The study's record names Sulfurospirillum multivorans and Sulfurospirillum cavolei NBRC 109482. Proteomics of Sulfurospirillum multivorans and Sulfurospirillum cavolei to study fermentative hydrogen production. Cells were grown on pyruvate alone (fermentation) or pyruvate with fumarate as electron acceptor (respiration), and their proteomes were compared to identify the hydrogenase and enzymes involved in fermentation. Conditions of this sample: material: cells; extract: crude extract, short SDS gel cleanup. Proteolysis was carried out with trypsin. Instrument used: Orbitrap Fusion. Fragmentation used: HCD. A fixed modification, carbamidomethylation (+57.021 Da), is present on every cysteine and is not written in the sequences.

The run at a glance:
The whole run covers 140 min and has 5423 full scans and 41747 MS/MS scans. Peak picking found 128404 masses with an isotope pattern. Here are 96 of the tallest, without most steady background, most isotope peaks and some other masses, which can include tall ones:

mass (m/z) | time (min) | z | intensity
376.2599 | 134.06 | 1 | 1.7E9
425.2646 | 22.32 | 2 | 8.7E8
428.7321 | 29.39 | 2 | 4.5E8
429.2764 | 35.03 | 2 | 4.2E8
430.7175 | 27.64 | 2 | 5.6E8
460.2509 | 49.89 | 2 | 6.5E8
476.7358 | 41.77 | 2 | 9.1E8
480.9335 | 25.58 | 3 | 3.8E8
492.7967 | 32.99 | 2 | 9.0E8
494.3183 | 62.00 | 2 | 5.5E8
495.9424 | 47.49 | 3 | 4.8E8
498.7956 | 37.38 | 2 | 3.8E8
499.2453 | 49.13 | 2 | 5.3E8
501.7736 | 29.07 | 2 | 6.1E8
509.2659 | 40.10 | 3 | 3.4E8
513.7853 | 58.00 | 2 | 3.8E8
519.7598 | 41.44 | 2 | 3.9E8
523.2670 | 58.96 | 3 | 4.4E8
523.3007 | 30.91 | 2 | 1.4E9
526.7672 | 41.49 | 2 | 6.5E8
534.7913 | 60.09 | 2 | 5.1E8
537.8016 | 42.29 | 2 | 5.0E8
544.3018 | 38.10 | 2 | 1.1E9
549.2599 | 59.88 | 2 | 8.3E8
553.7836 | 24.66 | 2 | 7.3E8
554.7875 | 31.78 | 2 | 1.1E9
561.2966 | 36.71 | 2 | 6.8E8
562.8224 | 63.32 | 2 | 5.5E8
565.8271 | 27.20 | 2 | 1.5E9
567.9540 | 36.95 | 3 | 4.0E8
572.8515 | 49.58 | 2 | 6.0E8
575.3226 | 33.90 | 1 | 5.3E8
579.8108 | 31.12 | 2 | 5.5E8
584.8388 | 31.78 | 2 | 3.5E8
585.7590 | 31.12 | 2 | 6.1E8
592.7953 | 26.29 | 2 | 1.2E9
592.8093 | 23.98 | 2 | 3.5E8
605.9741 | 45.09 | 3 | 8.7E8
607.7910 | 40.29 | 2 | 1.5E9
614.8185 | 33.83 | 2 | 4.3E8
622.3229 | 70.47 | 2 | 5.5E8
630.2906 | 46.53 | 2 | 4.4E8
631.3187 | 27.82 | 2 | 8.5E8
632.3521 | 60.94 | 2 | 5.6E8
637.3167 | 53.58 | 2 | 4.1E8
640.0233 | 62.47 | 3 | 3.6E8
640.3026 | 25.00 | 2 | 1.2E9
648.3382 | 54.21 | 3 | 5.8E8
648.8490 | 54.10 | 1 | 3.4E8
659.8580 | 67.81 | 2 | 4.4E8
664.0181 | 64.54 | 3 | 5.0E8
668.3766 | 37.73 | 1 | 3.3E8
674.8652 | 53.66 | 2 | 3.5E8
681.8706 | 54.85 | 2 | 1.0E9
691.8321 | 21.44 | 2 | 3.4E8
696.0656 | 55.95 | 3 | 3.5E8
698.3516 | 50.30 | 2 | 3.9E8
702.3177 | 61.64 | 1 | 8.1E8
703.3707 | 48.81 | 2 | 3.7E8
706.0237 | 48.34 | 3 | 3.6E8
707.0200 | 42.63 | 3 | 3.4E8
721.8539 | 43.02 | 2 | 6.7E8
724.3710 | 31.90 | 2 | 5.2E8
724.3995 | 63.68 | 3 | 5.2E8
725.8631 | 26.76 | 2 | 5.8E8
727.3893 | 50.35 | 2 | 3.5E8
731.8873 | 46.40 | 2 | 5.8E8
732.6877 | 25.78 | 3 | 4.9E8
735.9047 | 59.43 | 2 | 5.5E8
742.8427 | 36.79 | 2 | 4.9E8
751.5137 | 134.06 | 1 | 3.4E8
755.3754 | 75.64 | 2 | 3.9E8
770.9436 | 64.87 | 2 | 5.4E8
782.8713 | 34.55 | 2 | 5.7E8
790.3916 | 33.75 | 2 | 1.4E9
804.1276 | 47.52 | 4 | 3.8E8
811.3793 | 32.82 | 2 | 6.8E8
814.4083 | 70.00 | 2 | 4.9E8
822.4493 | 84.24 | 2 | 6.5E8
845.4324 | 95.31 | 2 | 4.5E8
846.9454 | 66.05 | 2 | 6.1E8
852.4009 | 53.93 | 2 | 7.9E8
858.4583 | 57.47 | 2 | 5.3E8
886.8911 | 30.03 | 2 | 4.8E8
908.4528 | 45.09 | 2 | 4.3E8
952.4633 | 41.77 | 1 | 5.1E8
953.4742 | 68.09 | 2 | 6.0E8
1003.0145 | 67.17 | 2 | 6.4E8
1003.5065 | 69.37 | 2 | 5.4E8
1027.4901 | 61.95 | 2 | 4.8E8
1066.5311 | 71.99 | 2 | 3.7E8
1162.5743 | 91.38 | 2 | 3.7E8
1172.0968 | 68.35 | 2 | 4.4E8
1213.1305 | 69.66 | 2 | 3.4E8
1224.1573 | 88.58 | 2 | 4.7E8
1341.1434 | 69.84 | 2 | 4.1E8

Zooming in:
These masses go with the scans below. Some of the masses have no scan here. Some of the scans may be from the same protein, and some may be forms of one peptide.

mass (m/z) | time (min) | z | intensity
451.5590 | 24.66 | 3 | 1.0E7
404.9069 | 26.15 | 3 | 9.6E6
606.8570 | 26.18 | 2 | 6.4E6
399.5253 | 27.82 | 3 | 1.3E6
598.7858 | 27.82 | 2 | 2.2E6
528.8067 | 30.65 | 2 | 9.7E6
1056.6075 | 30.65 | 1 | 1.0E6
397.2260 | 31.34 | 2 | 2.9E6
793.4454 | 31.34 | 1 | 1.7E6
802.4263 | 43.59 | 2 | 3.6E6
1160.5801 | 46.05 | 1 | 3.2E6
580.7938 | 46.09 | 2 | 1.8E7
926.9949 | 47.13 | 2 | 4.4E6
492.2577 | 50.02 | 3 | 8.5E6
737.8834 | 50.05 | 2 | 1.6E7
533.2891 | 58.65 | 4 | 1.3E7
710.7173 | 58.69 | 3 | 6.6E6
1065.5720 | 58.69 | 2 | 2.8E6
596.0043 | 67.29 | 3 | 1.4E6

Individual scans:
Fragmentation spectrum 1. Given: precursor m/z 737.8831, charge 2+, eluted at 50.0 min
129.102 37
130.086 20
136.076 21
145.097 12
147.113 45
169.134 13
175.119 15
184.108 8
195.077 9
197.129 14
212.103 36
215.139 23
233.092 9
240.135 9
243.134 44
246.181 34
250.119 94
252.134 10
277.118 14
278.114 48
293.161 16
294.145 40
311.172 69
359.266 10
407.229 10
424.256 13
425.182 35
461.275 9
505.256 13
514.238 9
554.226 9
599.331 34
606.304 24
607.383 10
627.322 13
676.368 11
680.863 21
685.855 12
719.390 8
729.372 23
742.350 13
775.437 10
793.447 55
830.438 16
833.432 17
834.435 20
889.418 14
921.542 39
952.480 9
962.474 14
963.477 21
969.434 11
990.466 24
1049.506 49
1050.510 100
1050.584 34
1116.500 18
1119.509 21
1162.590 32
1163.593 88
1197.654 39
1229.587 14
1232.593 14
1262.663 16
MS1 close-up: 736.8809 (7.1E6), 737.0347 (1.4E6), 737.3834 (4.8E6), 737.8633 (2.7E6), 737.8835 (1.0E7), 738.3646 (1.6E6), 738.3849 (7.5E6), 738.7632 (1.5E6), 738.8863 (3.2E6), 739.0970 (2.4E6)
Sequences that fit: {"NYFEKGETFLVK": "very high, 99%"}
Marked peaks: 147.113: y1, 246.181: y2, 359.266: y3, 607.383: y5, 793.447: y7, 921.542: y8, 461.275: y8(2+), 1050.584: y9, 1197.654: y10, 599.331: y10(2+), 680.863: y11(2+), 278.114: b2, 425.182: b3, 554.226: b4, 969.434: b8, 1116.500: b9, 1229.587: b10, 129.102: y1-H2O, 130.086: y1-NH3, 775.437: y7-H2O, 250.119: a2, 729.372: parent-NH3(2+), 277.118: int. FE, 136.076: immonium Y
Looks chimeric with: IEIETFDLSHDR, charge 2, m/z 737.86; its peaks: 175.119: y1, 243.134: b2, 514.238: y4, 627.322: y5, 742.350: y6, 889.418: y7, 990.466: y8, 1119.509: y9, 1232.593: y10

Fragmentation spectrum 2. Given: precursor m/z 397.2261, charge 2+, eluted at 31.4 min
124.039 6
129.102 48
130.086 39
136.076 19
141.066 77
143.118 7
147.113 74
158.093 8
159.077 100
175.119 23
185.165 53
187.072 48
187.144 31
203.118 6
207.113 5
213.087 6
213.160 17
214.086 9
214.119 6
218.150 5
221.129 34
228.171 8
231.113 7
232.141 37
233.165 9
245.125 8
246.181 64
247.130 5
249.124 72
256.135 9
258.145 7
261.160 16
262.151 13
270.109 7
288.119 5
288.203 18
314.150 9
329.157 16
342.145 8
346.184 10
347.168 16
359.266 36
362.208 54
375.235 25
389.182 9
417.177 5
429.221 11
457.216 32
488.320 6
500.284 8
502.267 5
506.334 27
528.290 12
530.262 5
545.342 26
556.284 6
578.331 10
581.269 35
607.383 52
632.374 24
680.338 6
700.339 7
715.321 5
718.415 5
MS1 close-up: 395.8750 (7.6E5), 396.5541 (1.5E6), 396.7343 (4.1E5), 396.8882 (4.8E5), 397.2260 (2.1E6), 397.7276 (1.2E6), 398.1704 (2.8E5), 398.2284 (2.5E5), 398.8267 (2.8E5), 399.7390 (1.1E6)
Compared with scan 1, the neutral mass is about 681.31 Da lighter. Shared peaks include scan 1's y1, y2, y3 and y5. Moved by the same mass: that scan's b8 to 288.119 (b3 here).
Sequences that fit: {"GETFLVK": "very high, 99%"}
Marked peaks: 147.113: y1, 246.181: y2, 359.266: y3, 506.334: y4, 607.383: y5, 187.072: b2, 288.119: b3, 129.102: y1-H2O, 130.086: y1-NH3, 228.171: y2-H2O, 718.415: y6-H2O, 270.109: b3-H2O, 417.177: b4-H2O, 530.262: b5-H2O, 159.077: a2, 362.208: int. TFL
Looks chimeric with: GRDQVSGLLSR, charge 3, m/z 396.55; its peaks: 175.119: y1, 262.151: y2, 329.157: b3, 375.235: y3, 457.216: b4, 488.320: y4, 545.342: y5, 556.284: b5, 632.374: y6, 700.339: b7

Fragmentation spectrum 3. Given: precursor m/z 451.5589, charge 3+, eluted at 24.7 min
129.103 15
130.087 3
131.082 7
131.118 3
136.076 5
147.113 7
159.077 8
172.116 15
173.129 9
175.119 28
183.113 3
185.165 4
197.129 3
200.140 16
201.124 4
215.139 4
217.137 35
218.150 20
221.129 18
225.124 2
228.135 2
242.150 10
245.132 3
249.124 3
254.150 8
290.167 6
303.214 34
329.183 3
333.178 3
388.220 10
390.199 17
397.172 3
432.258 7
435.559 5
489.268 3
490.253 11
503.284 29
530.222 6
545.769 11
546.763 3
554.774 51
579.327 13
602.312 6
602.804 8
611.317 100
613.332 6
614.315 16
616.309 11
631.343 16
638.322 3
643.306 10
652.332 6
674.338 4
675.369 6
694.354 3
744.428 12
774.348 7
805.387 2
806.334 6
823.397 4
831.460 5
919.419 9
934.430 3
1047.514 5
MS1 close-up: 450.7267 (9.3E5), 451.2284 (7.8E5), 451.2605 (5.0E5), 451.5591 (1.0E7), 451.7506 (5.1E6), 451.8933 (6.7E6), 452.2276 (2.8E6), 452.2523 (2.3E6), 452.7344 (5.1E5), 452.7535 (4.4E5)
Sequences that fit: {"MLEREDFEKR": "very high, 99%"}
Marked peaks: 175.119: y1, 303.214: y2, 432.258: y3, 579.327: y4, 290.167: y4(2+), 694.354: y5, 823.397: y6, 490.253: y7(2+), 554.774: y8(2+), 611.317: y9(2+), 245.132: b2, 774.348: b6, 805.387: y6-H2O, 545.769: y8-H2O(2+), 602.312: y9-H2O(2+), 602.804: y9-NH3(2+), 217.137: a2, 530.222: int. ERED
Looks chimeric with: ASLQIGDAK, charge 2, m/z 451.75; its peaks: 147.113: y1, 159.077: b2, 218.150: y2, 333.178: y3, 390.199: y4, 503.284: y5, 631.343: y6, 744.428: y7, 831.460: y8

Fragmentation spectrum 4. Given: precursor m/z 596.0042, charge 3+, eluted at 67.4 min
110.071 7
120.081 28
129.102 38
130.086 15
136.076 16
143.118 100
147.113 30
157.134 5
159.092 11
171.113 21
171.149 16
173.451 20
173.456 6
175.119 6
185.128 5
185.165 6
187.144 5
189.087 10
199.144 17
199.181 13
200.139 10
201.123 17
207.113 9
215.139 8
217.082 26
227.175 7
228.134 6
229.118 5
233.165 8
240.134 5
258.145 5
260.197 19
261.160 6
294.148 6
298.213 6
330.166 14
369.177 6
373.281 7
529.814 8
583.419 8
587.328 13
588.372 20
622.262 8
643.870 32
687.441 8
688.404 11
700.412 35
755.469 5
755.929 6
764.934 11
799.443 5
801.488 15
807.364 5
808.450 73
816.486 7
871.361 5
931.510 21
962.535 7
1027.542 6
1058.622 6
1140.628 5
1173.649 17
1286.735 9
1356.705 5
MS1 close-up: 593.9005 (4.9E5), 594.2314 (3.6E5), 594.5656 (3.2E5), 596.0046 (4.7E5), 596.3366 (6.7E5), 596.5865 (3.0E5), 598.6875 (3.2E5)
Sequences that fit: {"GISEIIDEERIGTLLK": "very high, 99%"}
Marked peaks: 147.113: y1, 260.197: y2, 373.281: y3, 187.144: y3(2+), 1058.622: y9, 529.814: y9(2+), 1173.649: y10, 587.328: y10(2+), 1286.735: y11, 643.870: y11(2+), 700.412: y12(2+), 764.934: y13(2+), 808.450: y14(2+), 171.113: b2, 258.145: b3, 129.102: y1-H2O, 130.086: y1-NH3, 755.929: y13-H2O(2+), 799.443: y14-H2O(2+), 240.134: b3-H2O, 369.177: b4-H2O, 143.118: a2, 189.087: int. SE-CO, 199.181: int. II-CO, 201.123: int. IS, 215.139: int. TL, 217.082: int. SE, 227.175: int. II, 229.118: int. ID, 330.166: int. ISE

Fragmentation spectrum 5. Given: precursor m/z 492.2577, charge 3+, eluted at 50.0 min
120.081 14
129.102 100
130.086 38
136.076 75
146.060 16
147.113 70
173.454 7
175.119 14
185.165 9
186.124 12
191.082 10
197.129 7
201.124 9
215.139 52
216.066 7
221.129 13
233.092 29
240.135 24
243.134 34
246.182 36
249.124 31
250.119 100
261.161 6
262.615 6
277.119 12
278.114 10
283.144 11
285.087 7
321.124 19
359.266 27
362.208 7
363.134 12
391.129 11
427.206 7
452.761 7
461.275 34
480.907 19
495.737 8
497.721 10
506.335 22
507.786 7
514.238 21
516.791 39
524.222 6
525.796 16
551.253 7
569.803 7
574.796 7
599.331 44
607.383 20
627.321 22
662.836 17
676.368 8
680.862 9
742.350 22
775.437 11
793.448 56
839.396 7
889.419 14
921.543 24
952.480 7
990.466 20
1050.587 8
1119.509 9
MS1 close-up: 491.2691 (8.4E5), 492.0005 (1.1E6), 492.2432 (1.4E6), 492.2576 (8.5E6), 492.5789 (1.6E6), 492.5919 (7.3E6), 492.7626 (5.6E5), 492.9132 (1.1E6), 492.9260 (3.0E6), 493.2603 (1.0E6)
The same neutral mass as scan 1, in a different charge state and at about the same time. The peaks in common include scan 1's y3, y5, y7, y8, y8(2+), y9, y10(2+) and y11(2+).
Sequences that fit: {"NYFEKGETFLVK": "very high, 99%"}
Marked peaks: 147.113: y1, 246.182: y2, 359.266: y3, 506.335: y4, 607.383: y5, 793.448: y7, 921.543: y8, 461.275: y8(2+), 1050.587: y9, 525.796: y9(2+), 599.331: y10(2+), 680.862: y11(2+), 278.114: b2, 129.102: y1-H2O, 130.086: y1-NH3, 775.437: y7-H2O, 452.761: y8-NH3(2+), 516.791: y9-H2O(2+), 250.119: a2, 186.124: int. KG, 221.129: int. TF-CO, 249.124: int. TF, 261.161: int. FL, 277.119: int. FE, 362.208: int. TFL, 120.081: immonium F, 136.076: immonium Y
Looks chimeric with: IEIETFDLSHDR, charge 3, m/z 492.24; its peaks: 175.119: y1, 243.134: b2, 427.206: y3, 514.238: y4, 627.321: y5, 742.350: y6, 889.419: y7, 990.466: y8, 1119.509: y9

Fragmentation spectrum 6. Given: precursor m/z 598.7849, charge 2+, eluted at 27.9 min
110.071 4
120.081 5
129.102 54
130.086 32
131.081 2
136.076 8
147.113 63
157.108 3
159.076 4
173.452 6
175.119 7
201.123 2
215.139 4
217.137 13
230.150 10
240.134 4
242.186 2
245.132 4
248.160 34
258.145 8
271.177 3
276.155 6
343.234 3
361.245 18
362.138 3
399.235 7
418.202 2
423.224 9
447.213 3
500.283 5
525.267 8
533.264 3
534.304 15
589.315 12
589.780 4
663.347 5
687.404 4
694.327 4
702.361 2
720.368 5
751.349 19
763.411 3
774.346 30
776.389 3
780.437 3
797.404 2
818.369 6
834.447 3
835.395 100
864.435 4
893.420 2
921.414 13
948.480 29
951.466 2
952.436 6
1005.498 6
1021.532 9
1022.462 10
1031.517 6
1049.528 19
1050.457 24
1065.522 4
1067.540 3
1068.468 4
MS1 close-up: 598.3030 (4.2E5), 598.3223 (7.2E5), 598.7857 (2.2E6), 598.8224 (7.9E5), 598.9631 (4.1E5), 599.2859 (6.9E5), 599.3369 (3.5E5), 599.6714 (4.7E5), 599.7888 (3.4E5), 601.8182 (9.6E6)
Relative to scan 3, this peptide measures about 156.10 Da lighter. Recurring here: scan 3's b2 and b6. Moved by the same mass, divided by the ion's charge: that scan's y2 to 147.113 (y1 here), y3 to 276.155 (y2 here), y4 to 423.224 (y3 here), y9(2+) to 533.264 (y8(2+) here).
Sequences that fit: {"MLEREDFEK": "very high, 99%"}
Marked peaks: 147.113: y1, 276.155: y2, 423.224: y3, 952.436: y7, 1065.522: y8, 533.264: y8(2+), 245.132: b2, 774.346: b6, 921.414: b7, 1050.457: b8, 129.102: y1-H2O, 130.086: y1-NH3, 258.145: y2-H2O, 217.137: a2, 893.420: a7, 1022.462: a8, 589.780: parent-H2O(2+), 120.081: immonium F
Looks chimeric with: RIETYGDLTK, charge 2, m/z 598.32; its peaks: 248.160: y2, 361.245: y3, 399.235: b3, 500.283: b4, 663.347: b5, 720.368: b6, 797.404: y7, 835.395: b7, 948.480: b8, 1049.528: b9

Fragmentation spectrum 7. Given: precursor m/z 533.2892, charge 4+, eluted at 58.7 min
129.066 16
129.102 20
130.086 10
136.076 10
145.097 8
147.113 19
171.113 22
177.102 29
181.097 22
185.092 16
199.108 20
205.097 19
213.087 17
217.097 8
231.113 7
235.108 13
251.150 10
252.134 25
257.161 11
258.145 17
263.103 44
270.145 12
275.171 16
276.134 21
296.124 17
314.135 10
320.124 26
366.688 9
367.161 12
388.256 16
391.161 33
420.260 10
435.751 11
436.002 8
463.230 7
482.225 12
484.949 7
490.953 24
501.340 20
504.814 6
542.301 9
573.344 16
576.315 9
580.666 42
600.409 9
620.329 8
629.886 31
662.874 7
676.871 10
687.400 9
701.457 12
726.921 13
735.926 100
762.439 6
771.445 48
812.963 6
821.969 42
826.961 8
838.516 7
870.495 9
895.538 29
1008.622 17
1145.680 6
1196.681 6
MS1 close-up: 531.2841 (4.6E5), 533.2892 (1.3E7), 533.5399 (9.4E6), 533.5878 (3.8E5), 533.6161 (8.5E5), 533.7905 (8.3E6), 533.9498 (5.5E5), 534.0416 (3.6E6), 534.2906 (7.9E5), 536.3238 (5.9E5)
Sequences that fit: {"AGFDPTAPDLHLGHTVLLQK": "very high, 99%"}
Marked peaks: 147.113: y1, 275.171: y2, 388.256: y3, 501.340: y4, 600.409: y5, 701.457: y6, 838.516: y7, 895.538: y8, 1008.622: y9, 504.814: y9(2+), 1145.680: y10, 573.344: y10(2+), 629.886: y11(2+), 420.260: y11(3+), 687.400: y12(2+), 735.926: y13(2+), 490.953: y13(3+), 771.445: y14(2+), 821.969: y15(2+), 870.495: y16(2+), 580.666: y16(3+), 129.066: b2, 276.134: b3, 391.161: b4, 129.102: y1-H2O, 130.086: y1-NH3, 257.161: y2-H2O, 258.145: y2-NH3, 726.921: y13-H2O(2+), 762.439: y14-H2O(2+), 812.963: y15-H2O(2+), 171.113: int. LG, 177.102: int. GF-CO, 181.097: int. PT-H2O, 185.092: int. DP-CO, 199.108: int. PT, 205.097: int. GF, 213.087: int. DP, 235.108: int. FD-CO, 251.150: int. LH, 252.134: int. PTA-H2O, 263.103: int. FD, 270.145: int. PTA, 296.124: int. DPT-H2O, 314.135: int. DPT, 320.124: int. GFD, 463.230: int. PDLH, 482.225: int. PTAPD, 576.315: int. PDLHL

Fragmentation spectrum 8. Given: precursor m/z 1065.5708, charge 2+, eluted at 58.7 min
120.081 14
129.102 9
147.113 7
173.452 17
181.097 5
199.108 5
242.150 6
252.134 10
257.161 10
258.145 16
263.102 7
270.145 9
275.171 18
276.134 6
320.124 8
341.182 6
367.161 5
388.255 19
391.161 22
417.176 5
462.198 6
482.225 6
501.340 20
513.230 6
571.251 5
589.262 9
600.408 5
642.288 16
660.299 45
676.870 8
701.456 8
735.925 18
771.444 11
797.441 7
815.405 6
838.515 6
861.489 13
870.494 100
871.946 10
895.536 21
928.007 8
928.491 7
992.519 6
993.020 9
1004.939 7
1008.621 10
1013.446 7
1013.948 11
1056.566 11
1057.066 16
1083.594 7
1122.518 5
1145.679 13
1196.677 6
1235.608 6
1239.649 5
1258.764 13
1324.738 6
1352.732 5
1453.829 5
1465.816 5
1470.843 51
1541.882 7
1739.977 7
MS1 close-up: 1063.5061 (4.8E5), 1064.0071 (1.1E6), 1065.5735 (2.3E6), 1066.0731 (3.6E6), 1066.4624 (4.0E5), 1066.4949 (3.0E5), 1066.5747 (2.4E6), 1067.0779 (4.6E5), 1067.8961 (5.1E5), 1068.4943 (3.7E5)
Same neutral mass as scan 7, at another charge and at about the same time. Recurring here: that scan's y6, y7, y8, y9, y10, y13(2+), y14(2+) and y16(2+).
Sequences that fit: {"AGFDPTAPDLHLGHTVLLQK": "very high, 99%"}
Marked peaks: 147.113: y1, 275.171: y2, 388.255: y3, 501.340: y4, 600.408: y5, 701.456: y6, 838.515: y7, 895.536: y8, 1008.621: y9, 1145.679: y10, 1258.764: y11, 1470.843: y13, 735.925: y13(2+), 1541.882: y14, 771.444: y14(2+), 1739.977: y16, 870.494: y16(2+), 928.007: y17(2+), 276.134: b3, 391.161: b4, 589.262: b6, 660.299: b7, 1122.518: b11, 1235.608: b12, 815.405: b16(2+), 871.946: b17(2+), 928.491: b18(2+), 992.519: b19(2+), 129.102: y1-H2O, 257.161: y2-H2O, 258.145: y2-NH3, 1453.829: y13-NH3, 861.489: y16-H2O(2+), 993.020: y18-NH3(2+), 571.251: b6-H2O, 642.288: b7-H2O, 1056.566: parent-H2O(2+), 1057.066: parent-NH3(2+), 181.097: int. PT-H2O, 199.108: int. PT, 242.150: int. LQ, 252.134: int. PTA-H2O, 263.102: int. FD, 270.145: int. PTA, 320.124: int. GFD, 417.176: int. GFDP, 482.225: int. PTAPD, 120.081: immonium F

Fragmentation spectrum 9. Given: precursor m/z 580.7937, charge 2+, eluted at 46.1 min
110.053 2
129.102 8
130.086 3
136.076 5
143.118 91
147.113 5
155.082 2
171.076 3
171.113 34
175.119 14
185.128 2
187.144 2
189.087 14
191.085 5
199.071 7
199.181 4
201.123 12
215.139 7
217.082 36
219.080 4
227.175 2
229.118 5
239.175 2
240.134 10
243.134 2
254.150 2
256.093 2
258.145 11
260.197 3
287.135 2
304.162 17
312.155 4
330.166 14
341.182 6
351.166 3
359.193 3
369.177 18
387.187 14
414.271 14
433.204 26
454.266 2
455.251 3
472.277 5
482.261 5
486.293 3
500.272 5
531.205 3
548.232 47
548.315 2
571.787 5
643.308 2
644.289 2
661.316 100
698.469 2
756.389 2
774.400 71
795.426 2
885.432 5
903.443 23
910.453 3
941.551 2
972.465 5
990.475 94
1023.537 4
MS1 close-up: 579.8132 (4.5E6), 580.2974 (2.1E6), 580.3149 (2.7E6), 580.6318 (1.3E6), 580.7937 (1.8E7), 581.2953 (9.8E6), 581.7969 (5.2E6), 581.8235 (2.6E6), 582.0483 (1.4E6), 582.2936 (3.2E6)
Compared with scan 4, the neutral mass is about 625.42 Da lighter. Shared peaks include scan 4's b2 and b3. Moved by the same mass: that scan's y9 to 433.204 (y3 here), y10 to 548.232 (y4 here), y11 to 661.316 (y5 here).
Sequences that fit: {"GISEIIDEER": "very high, 99%"}
Marked peaks: 175.119: y1, 304.162: y2, 433.204: y3, 548.232: y4, 661.316: y5, 774.400: y6, 903.443: y7, 990.475: y8, 171.113: b2, 258.145: b3, 387.187: b4, 500.272: b5, 287.135: y2-NH3, 531.205: y4-NH3, 643.308: y5-H2O, 644.289: y5-NH3, 756.389: y6-H2O, 885.432: y7-H2O, 972.465: y8-H2O, 240.134: b3-H2O, 369.177: b4-H2O, 482.261: b5-H2O, 143.118: a2, 359.193: a4, 472.277: a5, 571.787: parent-H2O(2+), 189.087: int. SE-CO, 199.071: int. SE-H2O, 199.181: int. II-CO, 201.123: int. IS, 215.139: int. EI-CO, 217.082: int. SE, 227.175: int. II, 229.118: int. ID, 243.134: int. EI, 312.155: int. ISE-H2O, 330.166: int. ISE

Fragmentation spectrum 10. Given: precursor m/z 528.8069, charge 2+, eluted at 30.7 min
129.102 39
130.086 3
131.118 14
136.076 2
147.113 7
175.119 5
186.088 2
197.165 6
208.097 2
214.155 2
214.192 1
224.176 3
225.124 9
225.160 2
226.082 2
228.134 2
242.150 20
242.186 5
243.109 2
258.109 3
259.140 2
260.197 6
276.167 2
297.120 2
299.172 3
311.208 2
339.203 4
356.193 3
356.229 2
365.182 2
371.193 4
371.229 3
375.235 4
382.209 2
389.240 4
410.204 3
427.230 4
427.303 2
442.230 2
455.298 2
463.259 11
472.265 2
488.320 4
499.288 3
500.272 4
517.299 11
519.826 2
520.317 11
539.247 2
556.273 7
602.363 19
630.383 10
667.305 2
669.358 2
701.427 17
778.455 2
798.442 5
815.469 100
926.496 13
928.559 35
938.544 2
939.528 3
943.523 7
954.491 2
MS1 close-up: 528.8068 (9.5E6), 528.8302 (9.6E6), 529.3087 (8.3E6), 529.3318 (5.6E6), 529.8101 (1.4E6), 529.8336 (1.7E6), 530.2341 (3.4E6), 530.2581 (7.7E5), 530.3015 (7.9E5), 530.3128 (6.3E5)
Sequences that fit: {"IQNAIQEIK": "very high, 99%"}
Marked peaks: 147.113: y1, 260.197: y2, 389.240: y3, 517.299: y4, 630.383: y5, 815.469: y7, 943.523: y8, 472.265: y8(2+), 242.150: b2, 356.193: b3, 427.230: b4, 129.102: y1-H2O, 130.086: y1-NH3, 371.229: y3-H2O, 499.288: y4-H2O, 500.272: y4-NH3, 798.442: y7-NH3, 926.496: y8-NH3, 463.259: y8-H2O(2+), 225.124: b2-NH3, 410.204: b4-NH3, 214.155: a2, 186.088: int. NA, 243.109: int. QN, 258.109: int. QE, 299.172: int. NAI, 371.193: int. IQE, 442.230: int. AIQE
Looks chimeric with: KLNVNLVTR, charge 2, m/z 528.83; its peaks: 175.119: y1, 242.186: b2, 276.167: y2, 356.229: b3, 375.235: y3, 455.298: b4, 488.320: y4, 602.363: y5, 701.427: y6, 928.559: y8

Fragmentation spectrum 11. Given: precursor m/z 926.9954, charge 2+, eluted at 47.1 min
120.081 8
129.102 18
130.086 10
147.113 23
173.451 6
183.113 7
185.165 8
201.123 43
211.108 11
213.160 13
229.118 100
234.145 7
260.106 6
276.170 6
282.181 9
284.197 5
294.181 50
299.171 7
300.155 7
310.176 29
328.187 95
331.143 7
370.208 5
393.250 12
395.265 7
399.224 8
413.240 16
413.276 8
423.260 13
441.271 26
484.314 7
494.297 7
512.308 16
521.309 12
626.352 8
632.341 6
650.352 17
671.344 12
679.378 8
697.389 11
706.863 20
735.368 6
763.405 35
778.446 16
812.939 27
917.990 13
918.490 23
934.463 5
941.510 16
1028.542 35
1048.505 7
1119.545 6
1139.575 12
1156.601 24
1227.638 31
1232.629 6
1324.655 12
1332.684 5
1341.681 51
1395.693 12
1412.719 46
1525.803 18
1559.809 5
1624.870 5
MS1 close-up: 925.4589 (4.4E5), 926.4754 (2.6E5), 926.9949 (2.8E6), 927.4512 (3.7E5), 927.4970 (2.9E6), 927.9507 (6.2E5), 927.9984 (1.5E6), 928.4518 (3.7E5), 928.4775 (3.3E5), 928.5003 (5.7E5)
Sequences that fit: {"EVVLANAQSYKEQVFK": "very high, 99%"}
Marked peaks: 147.113: y1, 294.181: y2, 393.250: y3, 521.309: y4, 650.352: y5, 778.446: y6, 941.510: y7, 1028.542: y8, 1156.601: y9, 1227.638: y10, 1341.681: y11, 671.344: y11(2+), 1412.719: y12, 706.863: y12(2+), 1525.803: y13, 763.405: y13(2+), 1624.870: y14, 812.939: y14(2+), 229.118: b2, 328.187: b3, 441.271: b4, 512.308: b5, 626.352: b6, 697.389: b7, 1332.684: b12, 1559.809: b14, 129.102: y1-H2O, 130.086: y1-NH3, 276.170: y2-H2O, 632.341: y5-H2O, 1139.575: y9-NH3, 1324.655: y11-NH3, 1395.693: y12-NH3, 211.108: b2-H2O, 310.176: b3-H2O, 423.260: b4-H2O, 494.297: b5-H2O, 679.378: b7-H2O, 201.123: a2, 413.276: a4, 484.314: a5, 917.990: parent-H2O(2+), 918.490: parent-NH3(2+), 185.165: int. VL-CO, 213.160: int. VL, 284.197: int. VLA, 299.171: int. LAN, 370.208: int. LANA, 120.081: immonium F

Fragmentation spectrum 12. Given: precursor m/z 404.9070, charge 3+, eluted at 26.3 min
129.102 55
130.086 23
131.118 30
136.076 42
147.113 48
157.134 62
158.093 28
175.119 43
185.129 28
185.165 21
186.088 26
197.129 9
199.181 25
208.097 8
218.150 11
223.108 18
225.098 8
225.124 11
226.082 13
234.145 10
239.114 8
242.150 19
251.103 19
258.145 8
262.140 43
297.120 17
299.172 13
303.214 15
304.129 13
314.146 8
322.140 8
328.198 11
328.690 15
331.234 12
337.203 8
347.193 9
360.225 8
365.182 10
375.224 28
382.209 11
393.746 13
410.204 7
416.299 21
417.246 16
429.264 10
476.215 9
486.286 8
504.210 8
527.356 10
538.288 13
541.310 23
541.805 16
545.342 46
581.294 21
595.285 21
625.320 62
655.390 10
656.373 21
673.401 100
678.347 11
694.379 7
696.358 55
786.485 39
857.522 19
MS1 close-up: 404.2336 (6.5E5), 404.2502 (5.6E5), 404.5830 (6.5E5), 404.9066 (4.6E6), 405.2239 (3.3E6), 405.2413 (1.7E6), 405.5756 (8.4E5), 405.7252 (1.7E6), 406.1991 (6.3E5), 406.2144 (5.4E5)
Against scan 10, the neutral mass is about 156.10 Da heavier. Recurring here: that scan's b2. Moved by the same mass: that scan's y1 to 303.214 (y2 here), y2 to 416.299 (y3 here), y3 to 545.342 (y4 here), y4 to 673.401 (y5 here), y5 to 786.485 (y6 here).
Sequences that fit: {"IQNAIQEIKR": "very high, 99%"}
Marked peaks: 175.119: y1, 303.214: y2, 416.299: y3, 545.342: y4, 673.401: y5, 337.203: y5(2+), 786.485: y6, 393.746: y6(2+), 857.522: y7, 429.264: y7(2+), 486.286: y8(2+), 242.150: b2, 158.093: y1-NH3, 655.390: y5-H2O, 656.373: y5-NH3, 328.690: y5-NH3(2+), 541.310: y9-H2O(2+), 541.805: y9-NH3(2+), 225.124: b2-NH3, 410.204: b4-NH3, 328.198: a3, 299.172: int. NAI, 314.146: int. QNA
Looks chimeric with: LASYLDK, charge 2, m/z 405.22; its peaks: 147.113: y1, 185.129: b2, 262.140: y2, 375.224: y3, 538.288: y4, 625.320: y5, 696.358: y6

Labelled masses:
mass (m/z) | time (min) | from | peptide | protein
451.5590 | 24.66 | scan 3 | MLEREDFEKR | tyrS
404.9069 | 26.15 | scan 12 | IQNAIQEIKR | tyrS
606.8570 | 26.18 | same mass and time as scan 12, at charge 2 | IQNAIQEIKR | tyrS
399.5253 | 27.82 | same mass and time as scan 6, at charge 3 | MLEREDFEK | tyrS
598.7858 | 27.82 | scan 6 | MLEREDFEK | tyrS
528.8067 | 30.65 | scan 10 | IQNAIQEIK | tyrS
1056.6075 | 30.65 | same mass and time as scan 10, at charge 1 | IQNAIQEIK | tyrS
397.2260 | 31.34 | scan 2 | GETFLVK | tyrS
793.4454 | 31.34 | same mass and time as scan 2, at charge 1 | GETFLVK | tyrS
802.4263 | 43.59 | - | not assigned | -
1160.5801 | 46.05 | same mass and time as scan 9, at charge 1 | GISEIIDEER | tyrS
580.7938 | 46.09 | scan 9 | GISEIIDEER | tyrS
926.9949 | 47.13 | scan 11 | EVVLANAQSYKEQVFK | tyrS
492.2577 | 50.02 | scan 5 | NYFEKGETFLVK | tyrS
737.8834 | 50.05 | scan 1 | NYFEKGETFLVK | tyrS
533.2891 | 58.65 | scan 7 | AGFDPTAPDLHLGHTVLLQK | tyrS
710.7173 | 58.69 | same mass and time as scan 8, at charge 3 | AGFDPTAPDLHLGHTVLLQK | tyrS
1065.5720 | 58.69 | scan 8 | AGFDPTAPDLHLGHTVLLQK | tyrS
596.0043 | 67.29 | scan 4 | GISEIIDEERIGTLLK | tyrS

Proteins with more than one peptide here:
- Scans 1, 2, 3, 4, 5, 6, 7, 8, 9, 10, 11 and 12: 10 peptides of Tyrosine--tRNA ligase (tyrS, A0AA86DZ68). These scans cover residues 5-62, 100-115 and 151-160 of its 403 residues.